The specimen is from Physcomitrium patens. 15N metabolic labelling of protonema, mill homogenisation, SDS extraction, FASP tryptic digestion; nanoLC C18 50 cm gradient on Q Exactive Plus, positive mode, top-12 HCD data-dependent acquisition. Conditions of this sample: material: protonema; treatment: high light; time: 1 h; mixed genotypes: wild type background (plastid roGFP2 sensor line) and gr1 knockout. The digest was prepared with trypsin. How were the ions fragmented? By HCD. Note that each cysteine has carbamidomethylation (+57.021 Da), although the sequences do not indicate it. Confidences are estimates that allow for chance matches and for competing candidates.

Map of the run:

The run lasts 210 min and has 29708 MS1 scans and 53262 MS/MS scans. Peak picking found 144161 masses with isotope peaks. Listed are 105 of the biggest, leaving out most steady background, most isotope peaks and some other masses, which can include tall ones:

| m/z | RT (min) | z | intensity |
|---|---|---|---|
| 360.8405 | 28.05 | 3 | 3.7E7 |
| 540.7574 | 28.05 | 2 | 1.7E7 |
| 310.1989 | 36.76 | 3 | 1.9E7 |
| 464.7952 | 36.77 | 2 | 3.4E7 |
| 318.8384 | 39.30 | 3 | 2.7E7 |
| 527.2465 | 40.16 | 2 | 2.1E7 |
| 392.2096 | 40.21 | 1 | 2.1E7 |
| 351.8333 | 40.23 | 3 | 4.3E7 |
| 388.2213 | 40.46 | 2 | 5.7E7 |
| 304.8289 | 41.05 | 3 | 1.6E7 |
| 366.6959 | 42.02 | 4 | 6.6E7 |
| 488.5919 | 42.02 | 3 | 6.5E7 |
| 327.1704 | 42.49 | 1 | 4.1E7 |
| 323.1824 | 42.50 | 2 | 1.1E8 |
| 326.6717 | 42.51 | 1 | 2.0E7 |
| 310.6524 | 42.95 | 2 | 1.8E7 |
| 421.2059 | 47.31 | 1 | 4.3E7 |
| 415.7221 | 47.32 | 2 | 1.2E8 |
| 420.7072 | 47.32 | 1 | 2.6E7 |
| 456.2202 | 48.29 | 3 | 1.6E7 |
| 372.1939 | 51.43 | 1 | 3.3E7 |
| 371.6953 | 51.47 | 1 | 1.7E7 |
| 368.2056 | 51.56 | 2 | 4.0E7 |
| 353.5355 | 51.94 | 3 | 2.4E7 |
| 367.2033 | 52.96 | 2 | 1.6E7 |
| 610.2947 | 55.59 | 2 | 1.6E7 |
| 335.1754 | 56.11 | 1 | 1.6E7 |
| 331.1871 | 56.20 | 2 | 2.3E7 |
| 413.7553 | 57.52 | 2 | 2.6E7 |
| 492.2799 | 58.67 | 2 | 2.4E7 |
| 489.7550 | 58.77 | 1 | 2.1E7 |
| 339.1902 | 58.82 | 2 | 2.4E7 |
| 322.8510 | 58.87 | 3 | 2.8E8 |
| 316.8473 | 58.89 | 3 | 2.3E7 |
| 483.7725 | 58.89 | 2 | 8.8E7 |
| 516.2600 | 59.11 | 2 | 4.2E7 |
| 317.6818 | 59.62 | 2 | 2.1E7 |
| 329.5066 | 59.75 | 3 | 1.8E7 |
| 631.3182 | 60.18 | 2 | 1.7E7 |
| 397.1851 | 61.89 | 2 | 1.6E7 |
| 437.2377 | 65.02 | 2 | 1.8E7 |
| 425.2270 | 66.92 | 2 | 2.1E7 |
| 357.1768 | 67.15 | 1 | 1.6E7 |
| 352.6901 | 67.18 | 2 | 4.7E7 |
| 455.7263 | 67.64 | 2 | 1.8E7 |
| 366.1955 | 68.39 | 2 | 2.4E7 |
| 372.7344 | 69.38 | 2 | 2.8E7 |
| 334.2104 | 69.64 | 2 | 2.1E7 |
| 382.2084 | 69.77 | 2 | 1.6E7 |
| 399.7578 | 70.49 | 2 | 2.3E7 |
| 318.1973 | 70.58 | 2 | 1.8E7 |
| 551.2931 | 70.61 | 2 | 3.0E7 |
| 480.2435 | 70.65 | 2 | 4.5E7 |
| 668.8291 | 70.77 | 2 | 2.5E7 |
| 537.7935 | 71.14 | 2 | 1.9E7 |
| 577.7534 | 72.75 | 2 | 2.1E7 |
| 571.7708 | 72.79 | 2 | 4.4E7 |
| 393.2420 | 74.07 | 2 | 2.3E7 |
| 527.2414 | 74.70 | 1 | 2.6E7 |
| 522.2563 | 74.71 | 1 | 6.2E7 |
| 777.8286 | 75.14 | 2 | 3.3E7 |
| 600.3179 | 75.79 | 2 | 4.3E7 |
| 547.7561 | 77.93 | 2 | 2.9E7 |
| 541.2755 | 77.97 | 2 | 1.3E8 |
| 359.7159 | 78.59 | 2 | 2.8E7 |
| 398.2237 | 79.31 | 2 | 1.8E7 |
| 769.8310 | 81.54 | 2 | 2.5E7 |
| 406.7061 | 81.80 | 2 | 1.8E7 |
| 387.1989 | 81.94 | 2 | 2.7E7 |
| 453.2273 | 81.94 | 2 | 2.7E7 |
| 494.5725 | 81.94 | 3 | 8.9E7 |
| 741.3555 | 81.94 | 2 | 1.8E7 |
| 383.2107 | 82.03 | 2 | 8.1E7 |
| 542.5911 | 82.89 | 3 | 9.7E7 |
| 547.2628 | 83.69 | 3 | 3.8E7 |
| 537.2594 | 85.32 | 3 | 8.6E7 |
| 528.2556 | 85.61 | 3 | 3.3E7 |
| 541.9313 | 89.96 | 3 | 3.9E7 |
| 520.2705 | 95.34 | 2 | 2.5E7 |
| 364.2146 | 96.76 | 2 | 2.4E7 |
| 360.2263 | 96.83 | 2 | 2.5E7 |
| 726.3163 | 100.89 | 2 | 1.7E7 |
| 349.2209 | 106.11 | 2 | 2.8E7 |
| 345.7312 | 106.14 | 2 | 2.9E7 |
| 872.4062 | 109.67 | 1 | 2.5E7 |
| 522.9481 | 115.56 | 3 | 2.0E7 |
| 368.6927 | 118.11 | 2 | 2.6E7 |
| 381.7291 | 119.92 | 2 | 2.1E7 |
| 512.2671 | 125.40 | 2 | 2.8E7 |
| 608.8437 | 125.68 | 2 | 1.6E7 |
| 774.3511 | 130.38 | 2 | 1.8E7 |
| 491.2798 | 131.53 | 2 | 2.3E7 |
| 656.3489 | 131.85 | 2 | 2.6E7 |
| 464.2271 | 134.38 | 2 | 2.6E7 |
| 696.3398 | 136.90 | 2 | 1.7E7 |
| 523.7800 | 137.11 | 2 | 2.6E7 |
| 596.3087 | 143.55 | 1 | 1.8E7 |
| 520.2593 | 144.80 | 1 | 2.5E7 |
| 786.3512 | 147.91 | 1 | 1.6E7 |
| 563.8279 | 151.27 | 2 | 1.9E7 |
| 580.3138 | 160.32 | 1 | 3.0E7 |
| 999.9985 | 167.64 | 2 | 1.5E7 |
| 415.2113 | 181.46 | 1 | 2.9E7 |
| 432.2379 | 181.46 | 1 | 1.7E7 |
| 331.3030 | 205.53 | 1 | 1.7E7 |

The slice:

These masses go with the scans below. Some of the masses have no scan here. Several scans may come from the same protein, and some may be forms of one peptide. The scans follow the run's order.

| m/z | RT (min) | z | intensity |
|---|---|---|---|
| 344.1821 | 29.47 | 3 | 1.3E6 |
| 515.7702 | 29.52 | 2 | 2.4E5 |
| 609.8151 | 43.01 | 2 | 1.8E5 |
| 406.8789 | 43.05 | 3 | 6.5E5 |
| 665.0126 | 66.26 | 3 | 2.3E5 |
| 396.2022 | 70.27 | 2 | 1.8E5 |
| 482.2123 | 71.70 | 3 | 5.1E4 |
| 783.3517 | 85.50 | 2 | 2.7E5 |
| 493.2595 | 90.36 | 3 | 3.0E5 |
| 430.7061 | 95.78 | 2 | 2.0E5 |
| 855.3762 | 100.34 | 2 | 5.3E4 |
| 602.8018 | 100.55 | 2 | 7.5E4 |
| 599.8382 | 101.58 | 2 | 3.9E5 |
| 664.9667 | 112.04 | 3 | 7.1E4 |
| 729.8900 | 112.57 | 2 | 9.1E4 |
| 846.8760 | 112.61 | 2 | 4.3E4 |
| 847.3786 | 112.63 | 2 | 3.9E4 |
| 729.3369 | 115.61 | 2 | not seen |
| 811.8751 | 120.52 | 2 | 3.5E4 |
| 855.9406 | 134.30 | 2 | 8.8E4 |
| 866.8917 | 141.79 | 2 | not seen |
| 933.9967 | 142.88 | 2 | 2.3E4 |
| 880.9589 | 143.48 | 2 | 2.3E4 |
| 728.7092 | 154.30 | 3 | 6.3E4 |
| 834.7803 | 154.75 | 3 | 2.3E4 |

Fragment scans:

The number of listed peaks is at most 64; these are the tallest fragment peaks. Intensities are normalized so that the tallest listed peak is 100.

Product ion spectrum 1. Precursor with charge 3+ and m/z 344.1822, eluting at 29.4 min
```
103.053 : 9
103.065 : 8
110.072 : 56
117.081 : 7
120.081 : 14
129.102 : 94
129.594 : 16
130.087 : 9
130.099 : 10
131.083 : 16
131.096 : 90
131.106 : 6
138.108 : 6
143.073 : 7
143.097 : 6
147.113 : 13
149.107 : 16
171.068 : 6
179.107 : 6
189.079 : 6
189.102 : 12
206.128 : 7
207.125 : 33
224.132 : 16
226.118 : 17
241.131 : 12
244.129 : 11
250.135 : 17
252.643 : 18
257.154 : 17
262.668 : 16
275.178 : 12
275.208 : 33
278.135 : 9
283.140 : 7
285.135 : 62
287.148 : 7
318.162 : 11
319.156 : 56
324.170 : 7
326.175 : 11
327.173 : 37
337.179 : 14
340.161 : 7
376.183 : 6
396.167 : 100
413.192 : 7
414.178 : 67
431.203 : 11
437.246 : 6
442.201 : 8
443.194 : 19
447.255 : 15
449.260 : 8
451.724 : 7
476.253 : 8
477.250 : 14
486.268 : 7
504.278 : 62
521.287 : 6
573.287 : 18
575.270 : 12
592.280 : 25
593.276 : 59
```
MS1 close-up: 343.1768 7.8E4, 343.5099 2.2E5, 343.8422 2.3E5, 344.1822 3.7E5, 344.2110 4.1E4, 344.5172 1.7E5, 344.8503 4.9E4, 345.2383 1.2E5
Peptide: HFEIGGDKK
Probability: 99%
Source protein: 60S ribosomal protein L44 (PHYPA_004220, A0A2K1KTW5)
Fragment ions:
imm(H): 110.072
imm(F): 120.081
y1-H2O: 129.102
y2-NH3^2: 129.594
y1-NH3: 130.087
y2^2: 138.108
b2^2: 143.073
y1: 147.113
y4^2: 224.132
y5-NH3^2: 244.129
y5^2: 252.643
y2: 275.208
b2: 285.135
b3-H2O: 396.167
b3: 414.178
y4: 447.255
y5-H2O: 486.268
y5: 504.278

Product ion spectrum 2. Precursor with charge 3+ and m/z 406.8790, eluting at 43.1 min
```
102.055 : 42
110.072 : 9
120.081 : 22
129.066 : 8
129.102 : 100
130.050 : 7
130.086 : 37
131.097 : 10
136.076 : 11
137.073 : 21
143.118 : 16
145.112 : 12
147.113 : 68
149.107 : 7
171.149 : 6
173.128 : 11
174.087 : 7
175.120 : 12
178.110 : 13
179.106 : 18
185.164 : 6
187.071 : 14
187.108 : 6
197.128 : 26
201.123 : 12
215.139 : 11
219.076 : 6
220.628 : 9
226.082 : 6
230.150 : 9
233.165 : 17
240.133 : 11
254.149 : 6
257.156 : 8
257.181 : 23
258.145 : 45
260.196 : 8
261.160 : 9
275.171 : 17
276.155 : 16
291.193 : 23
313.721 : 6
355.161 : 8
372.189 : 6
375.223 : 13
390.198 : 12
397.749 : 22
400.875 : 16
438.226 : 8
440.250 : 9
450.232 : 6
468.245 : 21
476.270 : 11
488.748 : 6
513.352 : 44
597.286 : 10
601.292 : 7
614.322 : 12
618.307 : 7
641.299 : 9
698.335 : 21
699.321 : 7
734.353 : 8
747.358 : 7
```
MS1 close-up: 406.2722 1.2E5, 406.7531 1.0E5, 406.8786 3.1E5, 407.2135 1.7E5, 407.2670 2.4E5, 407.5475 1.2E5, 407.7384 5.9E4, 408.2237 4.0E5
Peptide: QDKIEETVEK
Probability: 99%
Source protein: HVA22-like protein (LOC112290511, A9U1L1)
Fragment ions:
imm(E): 102.055
y1-H2O: 129.102
y1-NH3: 130.086
y1: 147.113
b2-H2O: 226.082
y2-H2O: 258.145
y2: 276.155
b3-NH3: 355.161
b3: 372.189
y3: 375.223
prec-H2O^3: 400.875
b4-NH3: 468.245
y4: 476.270
b5-NH3: 597.286
b5: 614.322
y6: 734.353

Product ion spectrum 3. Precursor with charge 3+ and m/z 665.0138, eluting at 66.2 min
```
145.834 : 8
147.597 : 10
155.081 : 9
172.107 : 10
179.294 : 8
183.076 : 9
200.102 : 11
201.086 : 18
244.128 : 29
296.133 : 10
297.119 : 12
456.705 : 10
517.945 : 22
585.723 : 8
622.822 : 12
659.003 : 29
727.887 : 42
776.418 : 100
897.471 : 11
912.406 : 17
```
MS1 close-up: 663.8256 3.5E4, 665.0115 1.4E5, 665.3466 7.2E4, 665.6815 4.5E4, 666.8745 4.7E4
Peptide: QANQPPLAAGSGAATETRPR
Probability: 60%
Also possible: another sequence or form (40%)
Source protein: a variant or close relative of Uncharacterized protein (LOC112278411, A9S7P3), if the peptide is right
Fragment ions:
a2: 172.107
b2-NH3: 183.076
b2: 200.102
internal AAT: 244.128
b3-H2O: 296.133
b3-NH3: 297.119
y13^2: 622.822
prec-H2O^3: 659.003
y15^2: 727.887
y16^2: 776.418
y18^2: 897.471

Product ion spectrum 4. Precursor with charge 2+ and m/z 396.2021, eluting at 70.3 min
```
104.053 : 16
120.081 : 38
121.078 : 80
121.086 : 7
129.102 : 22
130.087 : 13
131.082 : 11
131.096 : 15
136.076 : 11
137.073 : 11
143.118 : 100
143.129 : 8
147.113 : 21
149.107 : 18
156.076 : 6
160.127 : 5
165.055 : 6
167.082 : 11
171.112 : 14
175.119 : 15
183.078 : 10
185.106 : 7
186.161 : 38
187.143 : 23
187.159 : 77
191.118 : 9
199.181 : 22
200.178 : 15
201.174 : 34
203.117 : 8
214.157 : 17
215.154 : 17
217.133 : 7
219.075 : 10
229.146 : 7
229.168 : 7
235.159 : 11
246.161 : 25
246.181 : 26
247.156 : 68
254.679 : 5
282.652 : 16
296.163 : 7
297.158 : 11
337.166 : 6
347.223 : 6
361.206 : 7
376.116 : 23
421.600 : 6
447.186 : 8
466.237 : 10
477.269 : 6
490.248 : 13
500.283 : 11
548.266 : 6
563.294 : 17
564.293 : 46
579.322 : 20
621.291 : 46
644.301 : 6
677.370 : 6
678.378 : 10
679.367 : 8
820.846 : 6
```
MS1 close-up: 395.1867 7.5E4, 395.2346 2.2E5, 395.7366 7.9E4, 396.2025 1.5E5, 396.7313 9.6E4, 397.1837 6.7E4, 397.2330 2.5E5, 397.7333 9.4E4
Peptide: GLMEDVK
Probability: 90%
Source protein: Aspartate aminotransferase (LOC112290797, A9TG09)
Fragment ions:
imm(M): 104.053
y1-H2O: 129.102
y1-NH3: 130.087
a2: 143.118
y1: 147.113
b2: 171.112
y2: 246.181
y3: 361.206
internal MED: 376.116
y4: 490.248
y5: 621.291

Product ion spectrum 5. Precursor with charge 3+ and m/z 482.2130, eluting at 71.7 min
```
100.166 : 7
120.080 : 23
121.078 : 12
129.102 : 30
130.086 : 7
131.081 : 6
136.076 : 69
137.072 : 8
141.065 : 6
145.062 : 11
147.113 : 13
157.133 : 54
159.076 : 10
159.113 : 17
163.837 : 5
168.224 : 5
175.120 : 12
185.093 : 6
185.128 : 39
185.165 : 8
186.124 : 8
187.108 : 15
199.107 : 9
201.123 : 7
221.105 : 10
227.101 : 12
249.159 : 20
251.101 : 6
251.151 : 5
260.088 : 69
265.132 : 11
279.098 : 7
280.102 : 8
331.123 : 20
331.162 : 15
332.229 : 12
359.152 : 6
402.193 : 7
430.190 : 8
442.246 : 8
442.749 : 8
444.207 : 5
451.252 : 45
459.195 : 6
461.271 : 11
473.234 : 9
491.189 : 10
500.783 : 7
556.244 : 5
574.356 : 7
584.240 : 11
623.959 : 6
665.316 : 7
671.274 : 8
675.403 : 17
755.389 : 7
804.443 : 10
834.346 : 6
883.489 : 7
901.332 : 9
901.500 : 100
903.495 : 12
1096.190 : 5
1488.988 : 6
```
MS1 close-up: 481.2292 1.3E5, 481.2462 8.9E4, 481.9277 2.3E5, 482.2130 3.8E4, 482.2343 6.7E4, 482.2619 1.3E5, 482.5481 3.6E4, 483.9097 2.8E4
Peptide: YLSVM(ox)YDHEDR isolated at M+1
Probability: 85%
Also possible: another sequence or form (15%)
Source protein: Outer envelope pore protein 37, chloroplastic (LOC112277960, A0A2K1ICQ5)
Fragment ions:
imm(Y): 136.076
y1: 175.120
a2: 249.159
y7^2: 491.189
y4: 556.244
y9^2: 584.240
y5: 671.274
y6: 834.346

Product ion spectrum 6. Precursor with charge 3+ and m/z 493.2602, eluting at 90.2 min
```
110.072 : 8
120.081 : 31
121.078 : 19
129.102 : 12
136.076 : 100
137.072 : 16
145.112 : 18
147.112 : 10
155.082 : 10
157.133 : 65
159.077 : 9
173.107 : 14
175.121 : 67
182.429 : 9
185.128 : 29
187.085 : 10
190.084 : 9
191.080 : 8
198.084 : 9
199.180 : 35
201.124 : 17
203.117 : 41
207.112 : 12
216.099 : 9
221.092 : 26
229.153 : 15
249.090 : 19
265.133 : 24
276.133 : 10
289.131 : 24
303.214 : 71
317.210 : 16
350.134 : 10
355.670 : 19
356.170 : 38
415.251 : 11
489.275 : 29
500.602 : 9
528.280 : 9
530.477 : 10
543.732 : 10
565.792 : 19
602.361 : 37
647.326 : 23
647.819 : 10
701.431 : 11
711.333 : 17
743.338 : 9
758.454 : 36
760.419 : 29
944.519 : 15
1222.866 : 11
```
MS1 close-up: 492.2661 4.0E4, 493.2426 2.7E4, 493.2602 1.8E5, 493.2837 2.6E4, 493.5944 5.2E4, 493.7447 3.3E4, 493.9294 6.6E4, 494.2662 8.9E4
Peptide: LAYGEDAGVLADKR
Probability: 99%
Source protein: Aspartate aminotransferase (LOC112290797, A9TG09)
Fragment ions:
imm(Y): 136.076
a2: 157.133
y1: 175.121
b2: 185.128
internal YG: 221.092
y2: 303.214
internal YGE: 350.134
y8^2: 415.251
y4: 489.275
y10-H2O^2: 528.280
y11^2: 565.792
y5: 602.361
y12^2: 647.326
y6: 701.431
y7: 758.454
y9: 944.519

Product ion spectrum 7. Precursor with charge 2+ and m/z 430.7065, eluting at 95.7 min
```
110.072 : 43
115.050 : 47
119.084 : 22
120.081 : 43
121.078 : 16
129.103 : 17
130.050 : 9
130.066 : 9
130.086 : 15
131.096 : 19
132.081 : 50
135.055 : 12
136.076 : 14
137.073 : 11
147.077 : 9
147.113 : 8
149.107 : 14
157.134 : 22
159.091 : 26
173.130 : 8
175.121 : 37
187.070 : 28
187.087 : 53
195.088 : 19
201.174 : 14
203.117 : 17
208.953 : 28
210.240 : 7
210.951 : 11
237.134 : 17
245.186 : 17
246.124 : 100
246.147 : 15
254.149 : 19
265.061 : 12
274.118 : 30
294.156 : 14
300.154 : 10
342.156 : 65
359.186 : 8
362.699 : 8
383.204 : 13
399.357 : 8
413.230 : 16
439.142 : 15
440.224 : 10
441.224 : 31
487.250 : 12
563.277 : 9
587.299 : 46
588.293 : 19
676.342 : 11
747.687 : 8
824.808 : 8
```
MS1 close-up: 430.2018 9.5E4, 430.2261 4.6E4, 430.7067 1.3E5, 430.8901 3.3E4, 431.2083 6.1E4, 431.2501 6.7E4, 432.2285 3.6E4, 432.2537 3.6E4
Peptide: SWFGHVQ
Probability: 95%
Source protein: Aspartate aminotransferase (LOC112290797, A9TG09)
Fragment ions:
imm(H): 110.072
imm(F): 120.081
y1-NH3: 130.050
y1: 147.077
imm(W): 159.091
a2: 246.124
y2: 246.147
b2: 274.118
y5^2: 294.156
internal FGH: 342.156
y3: 383.204
y4: 440.224
internal FGHV: 441.224
y5: 587.299

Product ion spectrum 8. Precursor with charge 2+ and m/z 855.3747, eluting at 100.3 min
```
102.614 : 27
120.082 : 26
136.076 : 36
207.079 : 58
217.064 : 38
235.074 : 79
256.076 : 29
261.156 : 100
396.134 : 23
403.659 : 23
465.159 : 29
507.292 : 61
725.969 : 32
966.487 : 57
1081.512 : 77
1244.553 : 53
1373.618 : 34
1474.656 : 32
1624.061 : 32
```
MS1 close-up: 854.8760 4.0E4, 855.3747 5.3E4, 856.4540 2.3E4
Peptide: M(ox)STEYDSEGSVFVNK isolated at M+1
Probability: 99%
Source protein: Outer envelope pore protein 37, chloroplastic (LOC112277960, A0A2K1ICQ5)
Fragment ions:
imm(F): 120.082
imm(Y): 136.076
a2: 207.079
b2-H2O: 217.064
b2: 235.074
y2: 261.156
b4: 465.159
y4: 507.292
y9: 966.487
y10: 1081.512
y12: 1373.618
y13: 1474.656

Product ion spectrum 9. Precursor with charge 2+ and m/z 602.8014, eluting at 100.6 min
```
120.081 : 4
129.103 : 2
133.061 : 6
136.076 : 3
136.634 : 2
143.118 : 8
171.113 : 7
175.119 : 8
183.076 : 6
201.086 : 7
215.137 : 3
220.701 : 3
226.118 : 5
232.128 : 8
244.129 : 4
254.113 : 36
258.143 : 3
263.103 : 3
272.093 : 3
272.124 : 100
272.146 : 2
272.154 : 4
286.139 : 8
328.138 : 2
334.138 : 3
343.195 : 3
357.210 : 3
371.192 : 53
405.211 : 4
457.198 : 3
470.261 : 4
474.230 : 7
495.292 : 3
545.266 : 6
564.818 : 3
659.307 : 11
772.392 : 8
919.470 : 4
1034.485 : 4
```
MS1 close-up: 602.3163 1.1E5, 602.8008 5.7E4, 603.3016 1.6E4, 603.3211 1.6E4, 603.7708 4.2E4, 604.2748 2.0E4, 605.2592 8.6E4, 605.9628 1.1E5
Peptide: VADFINAPSDR
Probability: 99%
Source protein: cysteine desulfurase (LOC112276248, A0A2K1III6)
Fragment ions:
imm(F): 120.081
a2: 143.118
b2: 171.113
y1: 175.119
a3: 258.143
b3: 286.139
internal ADF: 334.138
y4-NH3: 457.198
y4: 474.230
y5: 545.266
y6: 659.307
y7: 772.392
y8: 919.470
y9: 1034.485

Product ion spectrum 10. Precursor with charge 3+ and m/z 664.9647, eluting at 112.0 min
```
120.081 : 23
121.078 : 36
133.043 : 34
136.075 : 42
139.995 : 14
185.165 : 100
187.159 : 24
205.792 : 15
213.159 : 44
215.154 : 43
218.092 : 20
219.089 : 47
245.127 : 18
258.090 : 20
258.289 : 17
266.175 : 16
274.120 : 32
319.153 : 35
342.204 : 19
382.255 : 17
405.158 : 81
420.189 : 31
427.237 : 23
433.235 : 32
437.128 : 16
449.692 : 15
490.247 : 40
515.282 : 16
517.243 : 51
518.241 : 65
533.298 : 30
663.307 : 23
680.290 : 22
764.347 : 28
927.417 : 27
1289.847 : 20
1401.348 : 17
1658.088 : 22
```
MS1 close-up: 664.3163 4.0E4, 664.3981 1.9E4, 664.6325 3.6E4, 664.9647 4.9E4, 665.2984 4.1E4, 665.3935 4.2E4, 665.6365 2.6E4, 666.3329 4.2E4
Peptide: no reliable match

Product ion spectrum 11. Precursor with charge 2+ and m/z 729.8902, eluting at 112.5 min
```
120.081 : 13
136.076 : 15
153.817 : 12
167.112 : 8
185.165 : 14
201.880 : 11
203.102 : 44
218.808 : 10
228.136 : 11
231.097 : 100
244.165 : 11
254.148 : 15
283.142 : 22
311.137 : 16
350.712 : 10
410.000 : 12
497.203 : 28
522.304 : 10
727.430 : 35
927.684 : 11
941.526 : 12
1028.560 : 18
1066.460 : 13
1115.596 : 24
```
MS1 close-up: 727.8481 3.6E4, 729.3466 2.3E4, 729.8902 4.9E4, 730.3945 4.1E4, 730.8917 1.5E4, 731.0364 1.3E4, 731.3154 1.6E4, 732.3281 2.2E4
Peptide: TEISSDVPATTLPK
Probability: 90%
Source protein: Outer envelope pore protein 37, chloroplastic (LOC112277960, A0A2K1ICQ5)
Fragment ions:
a2: 203.102
b2: 231.097
y2: 244.165
y7: 727.430
y9: 941.526
y10: 1028.560
y11: 1115.596

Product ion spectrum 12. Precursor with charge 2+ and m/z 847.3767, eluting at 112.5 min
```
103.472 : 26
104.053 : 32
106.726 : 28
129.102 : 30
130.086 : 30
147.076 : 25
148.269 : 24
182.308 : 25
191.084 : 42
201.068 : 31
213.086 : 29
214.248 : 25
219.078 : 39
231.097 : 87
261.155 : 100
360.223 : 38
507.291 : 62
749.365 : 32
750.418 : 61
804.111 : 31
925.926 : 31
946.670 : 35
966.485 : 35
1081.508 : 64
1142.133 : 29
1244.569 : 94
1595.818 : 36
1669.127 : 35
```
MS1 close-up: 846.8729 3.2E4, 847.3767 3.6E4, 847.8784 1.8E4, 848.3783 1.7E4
Peptide: MSTEYDSEGSVFVNK isolated at M+1
Probability: 99%
Source protein: Outer envelope pore protein 37, chloroplastic (LOC112277960, A0A2K1ICQ5)
Fragment ions:
imm(M): 104.053
y1-H2O: 129.102
y1-NH3: 130.086
a2: 191.084
b2-H2O: 201.068
internal TE-H2O: 213.086
b2: 219.078
internal TE: 231.097
y2: 261.155
y3: 360.223
y4: 507.291
y7: 750.418
y9: 966.485
y10: 1081.508
y11: 1244.569

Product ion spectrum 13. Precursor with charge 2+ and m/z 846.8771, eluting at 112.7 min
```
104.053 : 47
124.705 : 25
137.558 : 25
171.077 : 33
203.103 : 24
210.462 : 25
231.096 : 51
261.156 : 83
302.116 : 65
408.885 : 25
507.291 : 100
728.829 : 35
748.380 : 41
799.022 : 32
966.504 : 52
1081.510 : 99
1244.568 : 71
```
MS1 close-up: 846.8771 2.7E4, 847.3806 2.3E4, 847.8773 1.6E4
Peptide: MSTEYDSEGSVFVNK
Probability: 90%
Source protein: Outer envelope pore protein 37, chloroplastic (LOC112277960, A0A2K1ICQ5)
Fragment ions:
imm(M): 104.053
internal TE-CO: 203.103
internal TE: 231.096
y2: 261.156
b3-H2O: 302.116
y4: 507.291
y13-H2O^2: 728.829
y9: 966.504
y10: 1081.510
y11: 1244.568

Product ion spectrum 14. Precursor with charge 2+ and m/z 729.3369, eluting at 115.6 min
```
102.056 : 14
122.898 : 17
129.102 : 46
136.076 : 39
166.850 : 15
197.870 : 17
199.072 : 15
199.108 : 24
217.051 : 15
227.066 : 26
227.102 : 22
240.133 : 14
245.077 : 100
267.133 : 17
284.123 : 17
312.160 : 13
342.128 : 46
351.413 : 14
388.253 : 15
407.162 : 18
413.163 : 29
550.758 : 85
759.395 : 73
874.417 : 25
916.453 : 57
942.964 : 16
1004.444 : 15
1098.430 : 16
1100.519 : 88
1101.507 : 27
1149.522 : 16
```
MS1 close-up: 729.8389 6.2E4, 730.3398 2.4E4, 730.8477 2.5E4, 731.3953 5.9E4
Peptide: EDIPEDPTGELDK
Probability: 90%
Source protein: Uncharacterized protein (LOC112278411, A9S7P3)
Fragment ions:
a1: 102.056
y1-H2O: 129.102
internal PT: 199.108
b2-H2O: 227.066
internal PE: 227.102
b2: 245.077
internal PED: 342.128
y10^2: 550.758
y7: 759.395
y8: 874.417
y10: 1100.519

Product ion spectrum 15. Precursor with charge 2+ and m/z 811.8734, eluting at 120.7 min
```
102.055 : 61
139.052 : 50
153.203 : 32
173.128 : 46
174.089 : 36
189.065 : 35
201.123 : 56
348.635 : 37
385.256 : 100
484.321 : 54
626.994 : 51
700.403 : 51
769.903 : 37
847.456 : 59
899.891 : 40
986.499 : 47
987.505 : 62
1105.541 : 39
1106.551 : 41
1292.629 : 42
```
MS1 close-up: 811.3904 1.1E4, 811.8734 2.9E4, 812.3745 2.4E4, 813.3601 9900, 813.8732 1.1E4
Peptide: NSEGEEEFSEVPIR isolated at M+1
Probability: 90%
Source protein: AIG1-type G domain-containing protein (LOC112288770, A0A2K1JVD6)
Fragment ions:
imm(E): 102.055
a2: 174.089
y3: 385.256
y4: 484.321
y6: 700.403
y7: 847.456
y9: 1105.541
y9 M+1: 1106.551

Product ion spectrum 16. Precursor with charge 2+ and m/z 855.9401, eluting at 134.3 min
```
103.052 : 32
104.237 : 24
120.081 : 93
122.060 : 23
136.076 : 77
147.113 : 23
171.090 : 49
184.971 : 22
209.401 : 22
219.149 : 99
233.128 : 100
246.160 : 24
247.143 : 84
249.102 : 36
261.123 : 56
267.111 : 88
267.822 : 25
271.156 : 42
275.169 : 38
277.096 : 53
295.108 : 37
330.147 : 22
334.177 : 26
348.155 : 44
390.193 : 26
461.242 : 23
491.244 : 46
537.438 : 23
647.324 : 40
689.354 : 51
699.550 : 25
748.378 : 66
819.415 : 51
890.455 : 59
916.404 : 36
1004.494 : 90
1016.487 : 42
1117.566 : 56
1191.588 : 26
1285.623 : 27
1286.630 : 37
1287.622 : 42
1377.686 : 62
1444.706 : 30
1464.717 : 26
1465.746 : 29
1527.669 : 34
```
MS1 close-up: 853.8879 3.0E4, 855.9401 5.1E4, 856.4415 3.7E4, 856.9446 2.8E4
Peptide: FVSPYLNAATGVTDQK
Probability: 99%
Source protein: HVA22-like protein (LOC112290511, A9U1L1)
Fragment ions:
imm(F): 120.081
imm(Y): 136.076
y1: 147.113
a2: 219.149
internal PY-CO: 233.128
b2: 247.143
internal PY: 261.123
y2: 275.169
b3: 334.177
internal SPY: 348.155
y3: 390.193
y4: 491.244
y6: 647.324
y13^2: 689.354
y7: 748.378
y8: 819.415
y9: 890.455
y10: 1004.494
y11: 1117.566
y13: 1377.686
y14: 1464.717

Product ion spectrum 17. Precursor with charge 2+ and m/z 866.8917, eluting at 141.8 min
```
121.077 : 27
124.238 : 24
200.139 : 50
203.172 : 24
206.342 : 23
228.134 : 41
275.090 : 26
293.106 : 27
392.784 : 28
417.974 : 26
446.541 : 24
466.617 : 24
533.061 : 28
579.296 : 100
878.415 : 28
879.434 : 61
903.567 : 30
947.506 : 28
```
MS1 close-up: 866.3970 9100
Peptide: unidentified

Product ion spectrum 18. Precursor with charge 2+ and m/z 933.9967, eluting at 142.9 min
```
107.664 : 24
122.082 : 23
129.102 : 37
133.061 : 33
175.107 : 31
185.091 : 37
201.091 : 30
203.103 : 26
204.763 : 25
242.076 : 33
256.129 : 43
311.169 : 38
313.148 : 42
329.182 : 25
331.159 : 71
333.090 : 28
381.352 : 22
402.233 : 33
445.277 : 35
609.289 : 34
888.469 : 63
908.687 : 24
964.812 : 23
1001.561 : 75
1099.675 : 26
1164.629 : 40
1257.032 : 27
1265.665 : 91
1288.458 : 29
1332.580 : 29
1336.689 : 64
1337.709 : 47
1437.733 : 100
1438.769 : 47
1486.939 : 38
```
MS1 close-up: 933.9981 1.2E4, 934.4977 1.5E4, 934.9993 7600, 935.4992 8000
Peptide: TTAGVTATYLNDTIAAGVK
Probability: 99%
Source protein: AIG1-type G domain-containing protein (LOC112288770, A0A2K1JVD6) (or a close relative)
Fragment ions:
y1-H2O: 129.102
a2: 175.107
b2-H2O: 185.091
b2: 203.103
b3-H2O: 256.129
b4-H2O: 313.148
internal TAGV: 329.182
b4: 331.159
y5: 445.277
y9: 888.469
y10: 1001.561
y11: 1164.629
y12: 1265.665
y13: 1336.689
y14: 1437.733

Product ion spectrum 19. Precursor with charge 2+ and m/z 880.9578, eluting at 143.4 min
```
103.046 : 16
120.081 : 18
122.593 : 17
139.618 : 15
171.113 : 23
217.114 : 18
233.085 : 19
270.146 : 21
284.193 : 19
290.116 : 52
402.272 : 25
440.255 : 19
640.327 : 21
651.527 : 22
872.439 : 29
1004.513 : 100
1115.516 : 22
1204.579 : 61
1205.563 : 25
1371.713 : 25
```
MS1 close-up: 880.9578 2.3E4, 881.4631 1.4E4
Peptide: AVSSLVAEPENFDVGVK
Probability: 90%
Source protein: AIG1-type G domain-containing protein (LOC112288770, A0A2K1JVD6)
Fragment ions:
imm(F): 120.081
b2: 171.113
y4: 402.272
b5-H2O: 440.255
prec-NH3^2: 872.439
y9: 1004.513
y10-H2O: 1115.516
y11: 1204.579

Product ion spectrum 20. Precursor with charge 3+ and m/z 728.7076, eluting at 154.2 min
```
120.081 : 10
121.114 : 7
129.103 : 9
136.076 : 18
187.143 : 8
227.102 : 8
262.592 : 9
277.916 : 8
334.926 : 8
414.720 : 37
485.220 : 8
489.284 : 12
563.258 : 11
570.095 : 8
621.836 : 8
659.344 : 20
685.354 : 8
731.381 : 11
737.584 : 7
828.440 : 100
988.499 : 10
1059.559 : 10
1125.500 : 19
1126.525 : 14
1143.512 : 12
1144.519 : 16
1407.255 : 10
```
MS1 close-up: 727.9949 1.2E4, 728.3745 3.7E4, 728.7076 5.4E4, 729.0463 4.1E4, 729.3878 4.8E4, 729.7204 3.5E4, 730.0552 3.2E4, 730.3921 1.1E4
Peptide: YTYKDEELTLVPSVSWPR isolated at M+1
Probability: 60%
Also possible: another sequence or form (40%)
Source protein: Outer envelope pore protein 37, chloroplastic (LOC112277960, A0A2K1ICQ5), if the peptide is right
Fragment ions:
imm(Y): 136.076
y7^2: 414.720
b9-H2O^2: 563.258
y6: 731.381
y7: 828.440
b9-H2O: 1125.500
b9: 1143.512
b9 M+1: 1144.519

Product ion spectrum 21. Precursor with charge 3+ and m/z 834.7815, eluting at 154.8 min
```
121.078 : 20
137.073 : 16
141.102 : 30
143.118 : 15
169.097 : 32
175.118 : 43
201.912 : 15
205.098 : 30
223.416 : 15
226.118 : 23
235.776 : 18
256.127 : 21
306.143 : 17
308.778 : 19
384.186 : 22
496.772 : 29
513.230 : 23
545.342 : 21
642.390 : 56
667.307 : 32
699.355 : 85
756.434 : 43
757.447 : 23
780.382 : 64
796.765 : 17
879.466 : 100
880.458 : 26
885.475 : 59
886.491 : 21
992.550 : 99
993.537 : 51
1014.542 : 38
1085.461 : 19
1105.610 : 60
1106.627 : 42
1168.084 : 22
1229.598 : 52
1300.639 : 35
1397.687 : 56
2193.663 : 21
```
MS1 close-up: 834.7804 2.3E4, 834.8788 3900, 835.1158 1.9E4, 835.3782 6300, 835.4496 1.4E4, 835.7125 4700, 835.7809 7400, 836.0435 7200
Peptide: SEVHDVLVLLPASQEENPSLAVR
Probability: 99%
Source protein: Choline transporter-like protein (LOC112292573, A9TQR9)
Fragment ions:
internal PA-CO: 141.102
internal PA: 169.097
y1: 175.118
internal PAS: 256.127
internal PASQ: 384.186
b9^2: 496.772
internal PASQE: 513.230
y5: 545.342
y6: 642.390
b6: 667.307
y13^2: 699.355
y7: 756.434
b7: 780.382
b8: 879.466
y8: 885.475
b9: 992.550
b10: 1105.610
y11: 1229.598
y12: 1300.639
y13: 1397.687

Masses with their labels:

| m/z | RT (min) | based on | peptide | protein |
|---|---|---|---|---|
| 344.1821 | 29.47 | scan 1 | HFEIGGDKK | 60S ribosomal protein L44 (A0A2K1KTW5) |
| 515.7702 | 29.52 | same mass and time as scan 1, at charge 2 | HFEIGGDKK | 60S ribosomal protein L44 (A0A2K1KTW5) |
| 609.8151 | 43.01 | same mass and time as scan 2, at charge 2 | QDKIEETVEK | HVA22-like protein (A9U1L1) |
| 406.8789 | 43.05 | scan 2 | QDKIEETVEK | HVA22-like protein (A9U1L1) |
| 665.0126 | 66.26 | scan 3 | QANQPPLAAGSGAATETRPR (uncertain) | a variant or close relative of Uncharacterized protein (A9S7P3), if the peptide is right |
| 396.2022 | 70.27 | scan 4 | GLMEDVK | Aspartate aminotransferase (A9TG09) |
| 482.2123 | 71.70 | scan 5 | YLSVM(ox)YDHEDR isolated at M+1 | Outer envelope pore protein 37, chloroplastic (A0A2K1ICQ5) |
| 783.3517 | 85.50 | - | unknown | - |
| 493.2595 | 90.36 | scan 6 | LAYGEDAGVLADKR | Aspartate aminotransferase (A9TG09) |
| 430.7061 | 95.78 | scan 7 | SWFGHVQ | Aspartate aminotransferase (A9TG09) |
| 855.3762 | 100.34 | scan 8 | M(ox)STEYDSEGSVFVNK isolated at M+1 | Outer envelope pore protein 37, chloroplastic (A0A2K1ICQ5) |
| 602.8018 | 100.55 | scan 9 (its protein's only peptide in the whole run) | VADFINAPSDR | cysteine desulfurase (A0A2K1III6) (rests on one peptide) |
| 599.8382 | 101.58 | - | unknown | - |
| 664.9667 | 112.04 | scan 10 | unknown | - |
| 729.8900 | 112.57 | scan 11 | TEISSDVPATTLPK | Outer envelope pore protein 37, chloroplastic (A0A2K1ICQ5) |
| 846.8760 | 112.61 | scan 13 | MSTEYDSEGSVFVNK | Outer envelope pore protein 37, chloroplastic (A0A2K1ICQ5) |
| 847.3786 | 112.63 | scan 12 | MSTEYDSEGSVFVNK isolated at M+1 | Outer envelope pore protein 37, chloroplastic (A0A2K1ICQ5) |
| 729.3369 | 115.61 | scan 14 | EDIPEDPTGELDK | Uncharacterized protein (A9S7P3) |
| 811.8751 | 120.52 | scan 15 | NSEGEEEFSEVPIR isolated at M+1 | AIG1-type G domain-containing protein (A0A2K1JVD6) |
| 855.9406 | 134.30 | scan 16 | FVSPYLNAATGVTDQK | HVA22-like protein (A9U1L1) |
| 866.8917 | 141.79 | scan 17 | unknown | - |
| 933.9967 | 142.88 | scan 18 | TTAGVTATYLNDTIAAGVK | AIG1-type G domain-containing protein (A0A2K1JVD6) (or a close relative) |
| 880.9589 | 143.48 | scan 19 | AVSSLVAEPENFDVGVK | AIG1-type G domain-containing protein (A0A2K1JVD6) |
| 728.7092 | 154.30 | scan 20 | YTYKDEELTLVPSVSWPR isolated at M+1 (uncertain) | Outer envelope pore protein 37, chloroplastic (A0A2K1ICQ5), if the peptide is right |
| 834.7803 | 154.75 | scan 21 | SEVHDVLVLLPASQEENPSLAVR | Choline transporter-like protein (A9TQR9) |

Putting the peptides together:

- Scans 2 and 16: 2 peptides of HVA22-like protein (LOC112290511, A9U1L1). These scans cover residues 96-111 and 156-165 of its 177 residues.
- Scans 4, 6 and 7: 3 peptides of Aspartate aminotransferase (LOC112290797, A9TG09). These scans cover residues 20-26, 100-113 and 180-186 of its 418 residues.
- Scans 5, 8, 11, 12 and 13: 3 peptides of Outer envelope pore protein 37, chloroplastic (LOC112277960, A0A2K1ICQ5). These scans cover residues 24-38, 73-83 and 125-138 of its 308 residues. Scan 20 may belong here too.
- Scans 15, 18 and 19: 3 peptides of AIG1-type G domain-containing protein (LOC112288770, A0A2K1JVD6). These scans cover residues 142-155, 351-367 and 1340-1358 of its 1488 residues. 1 of the peptides could also come from a close relative.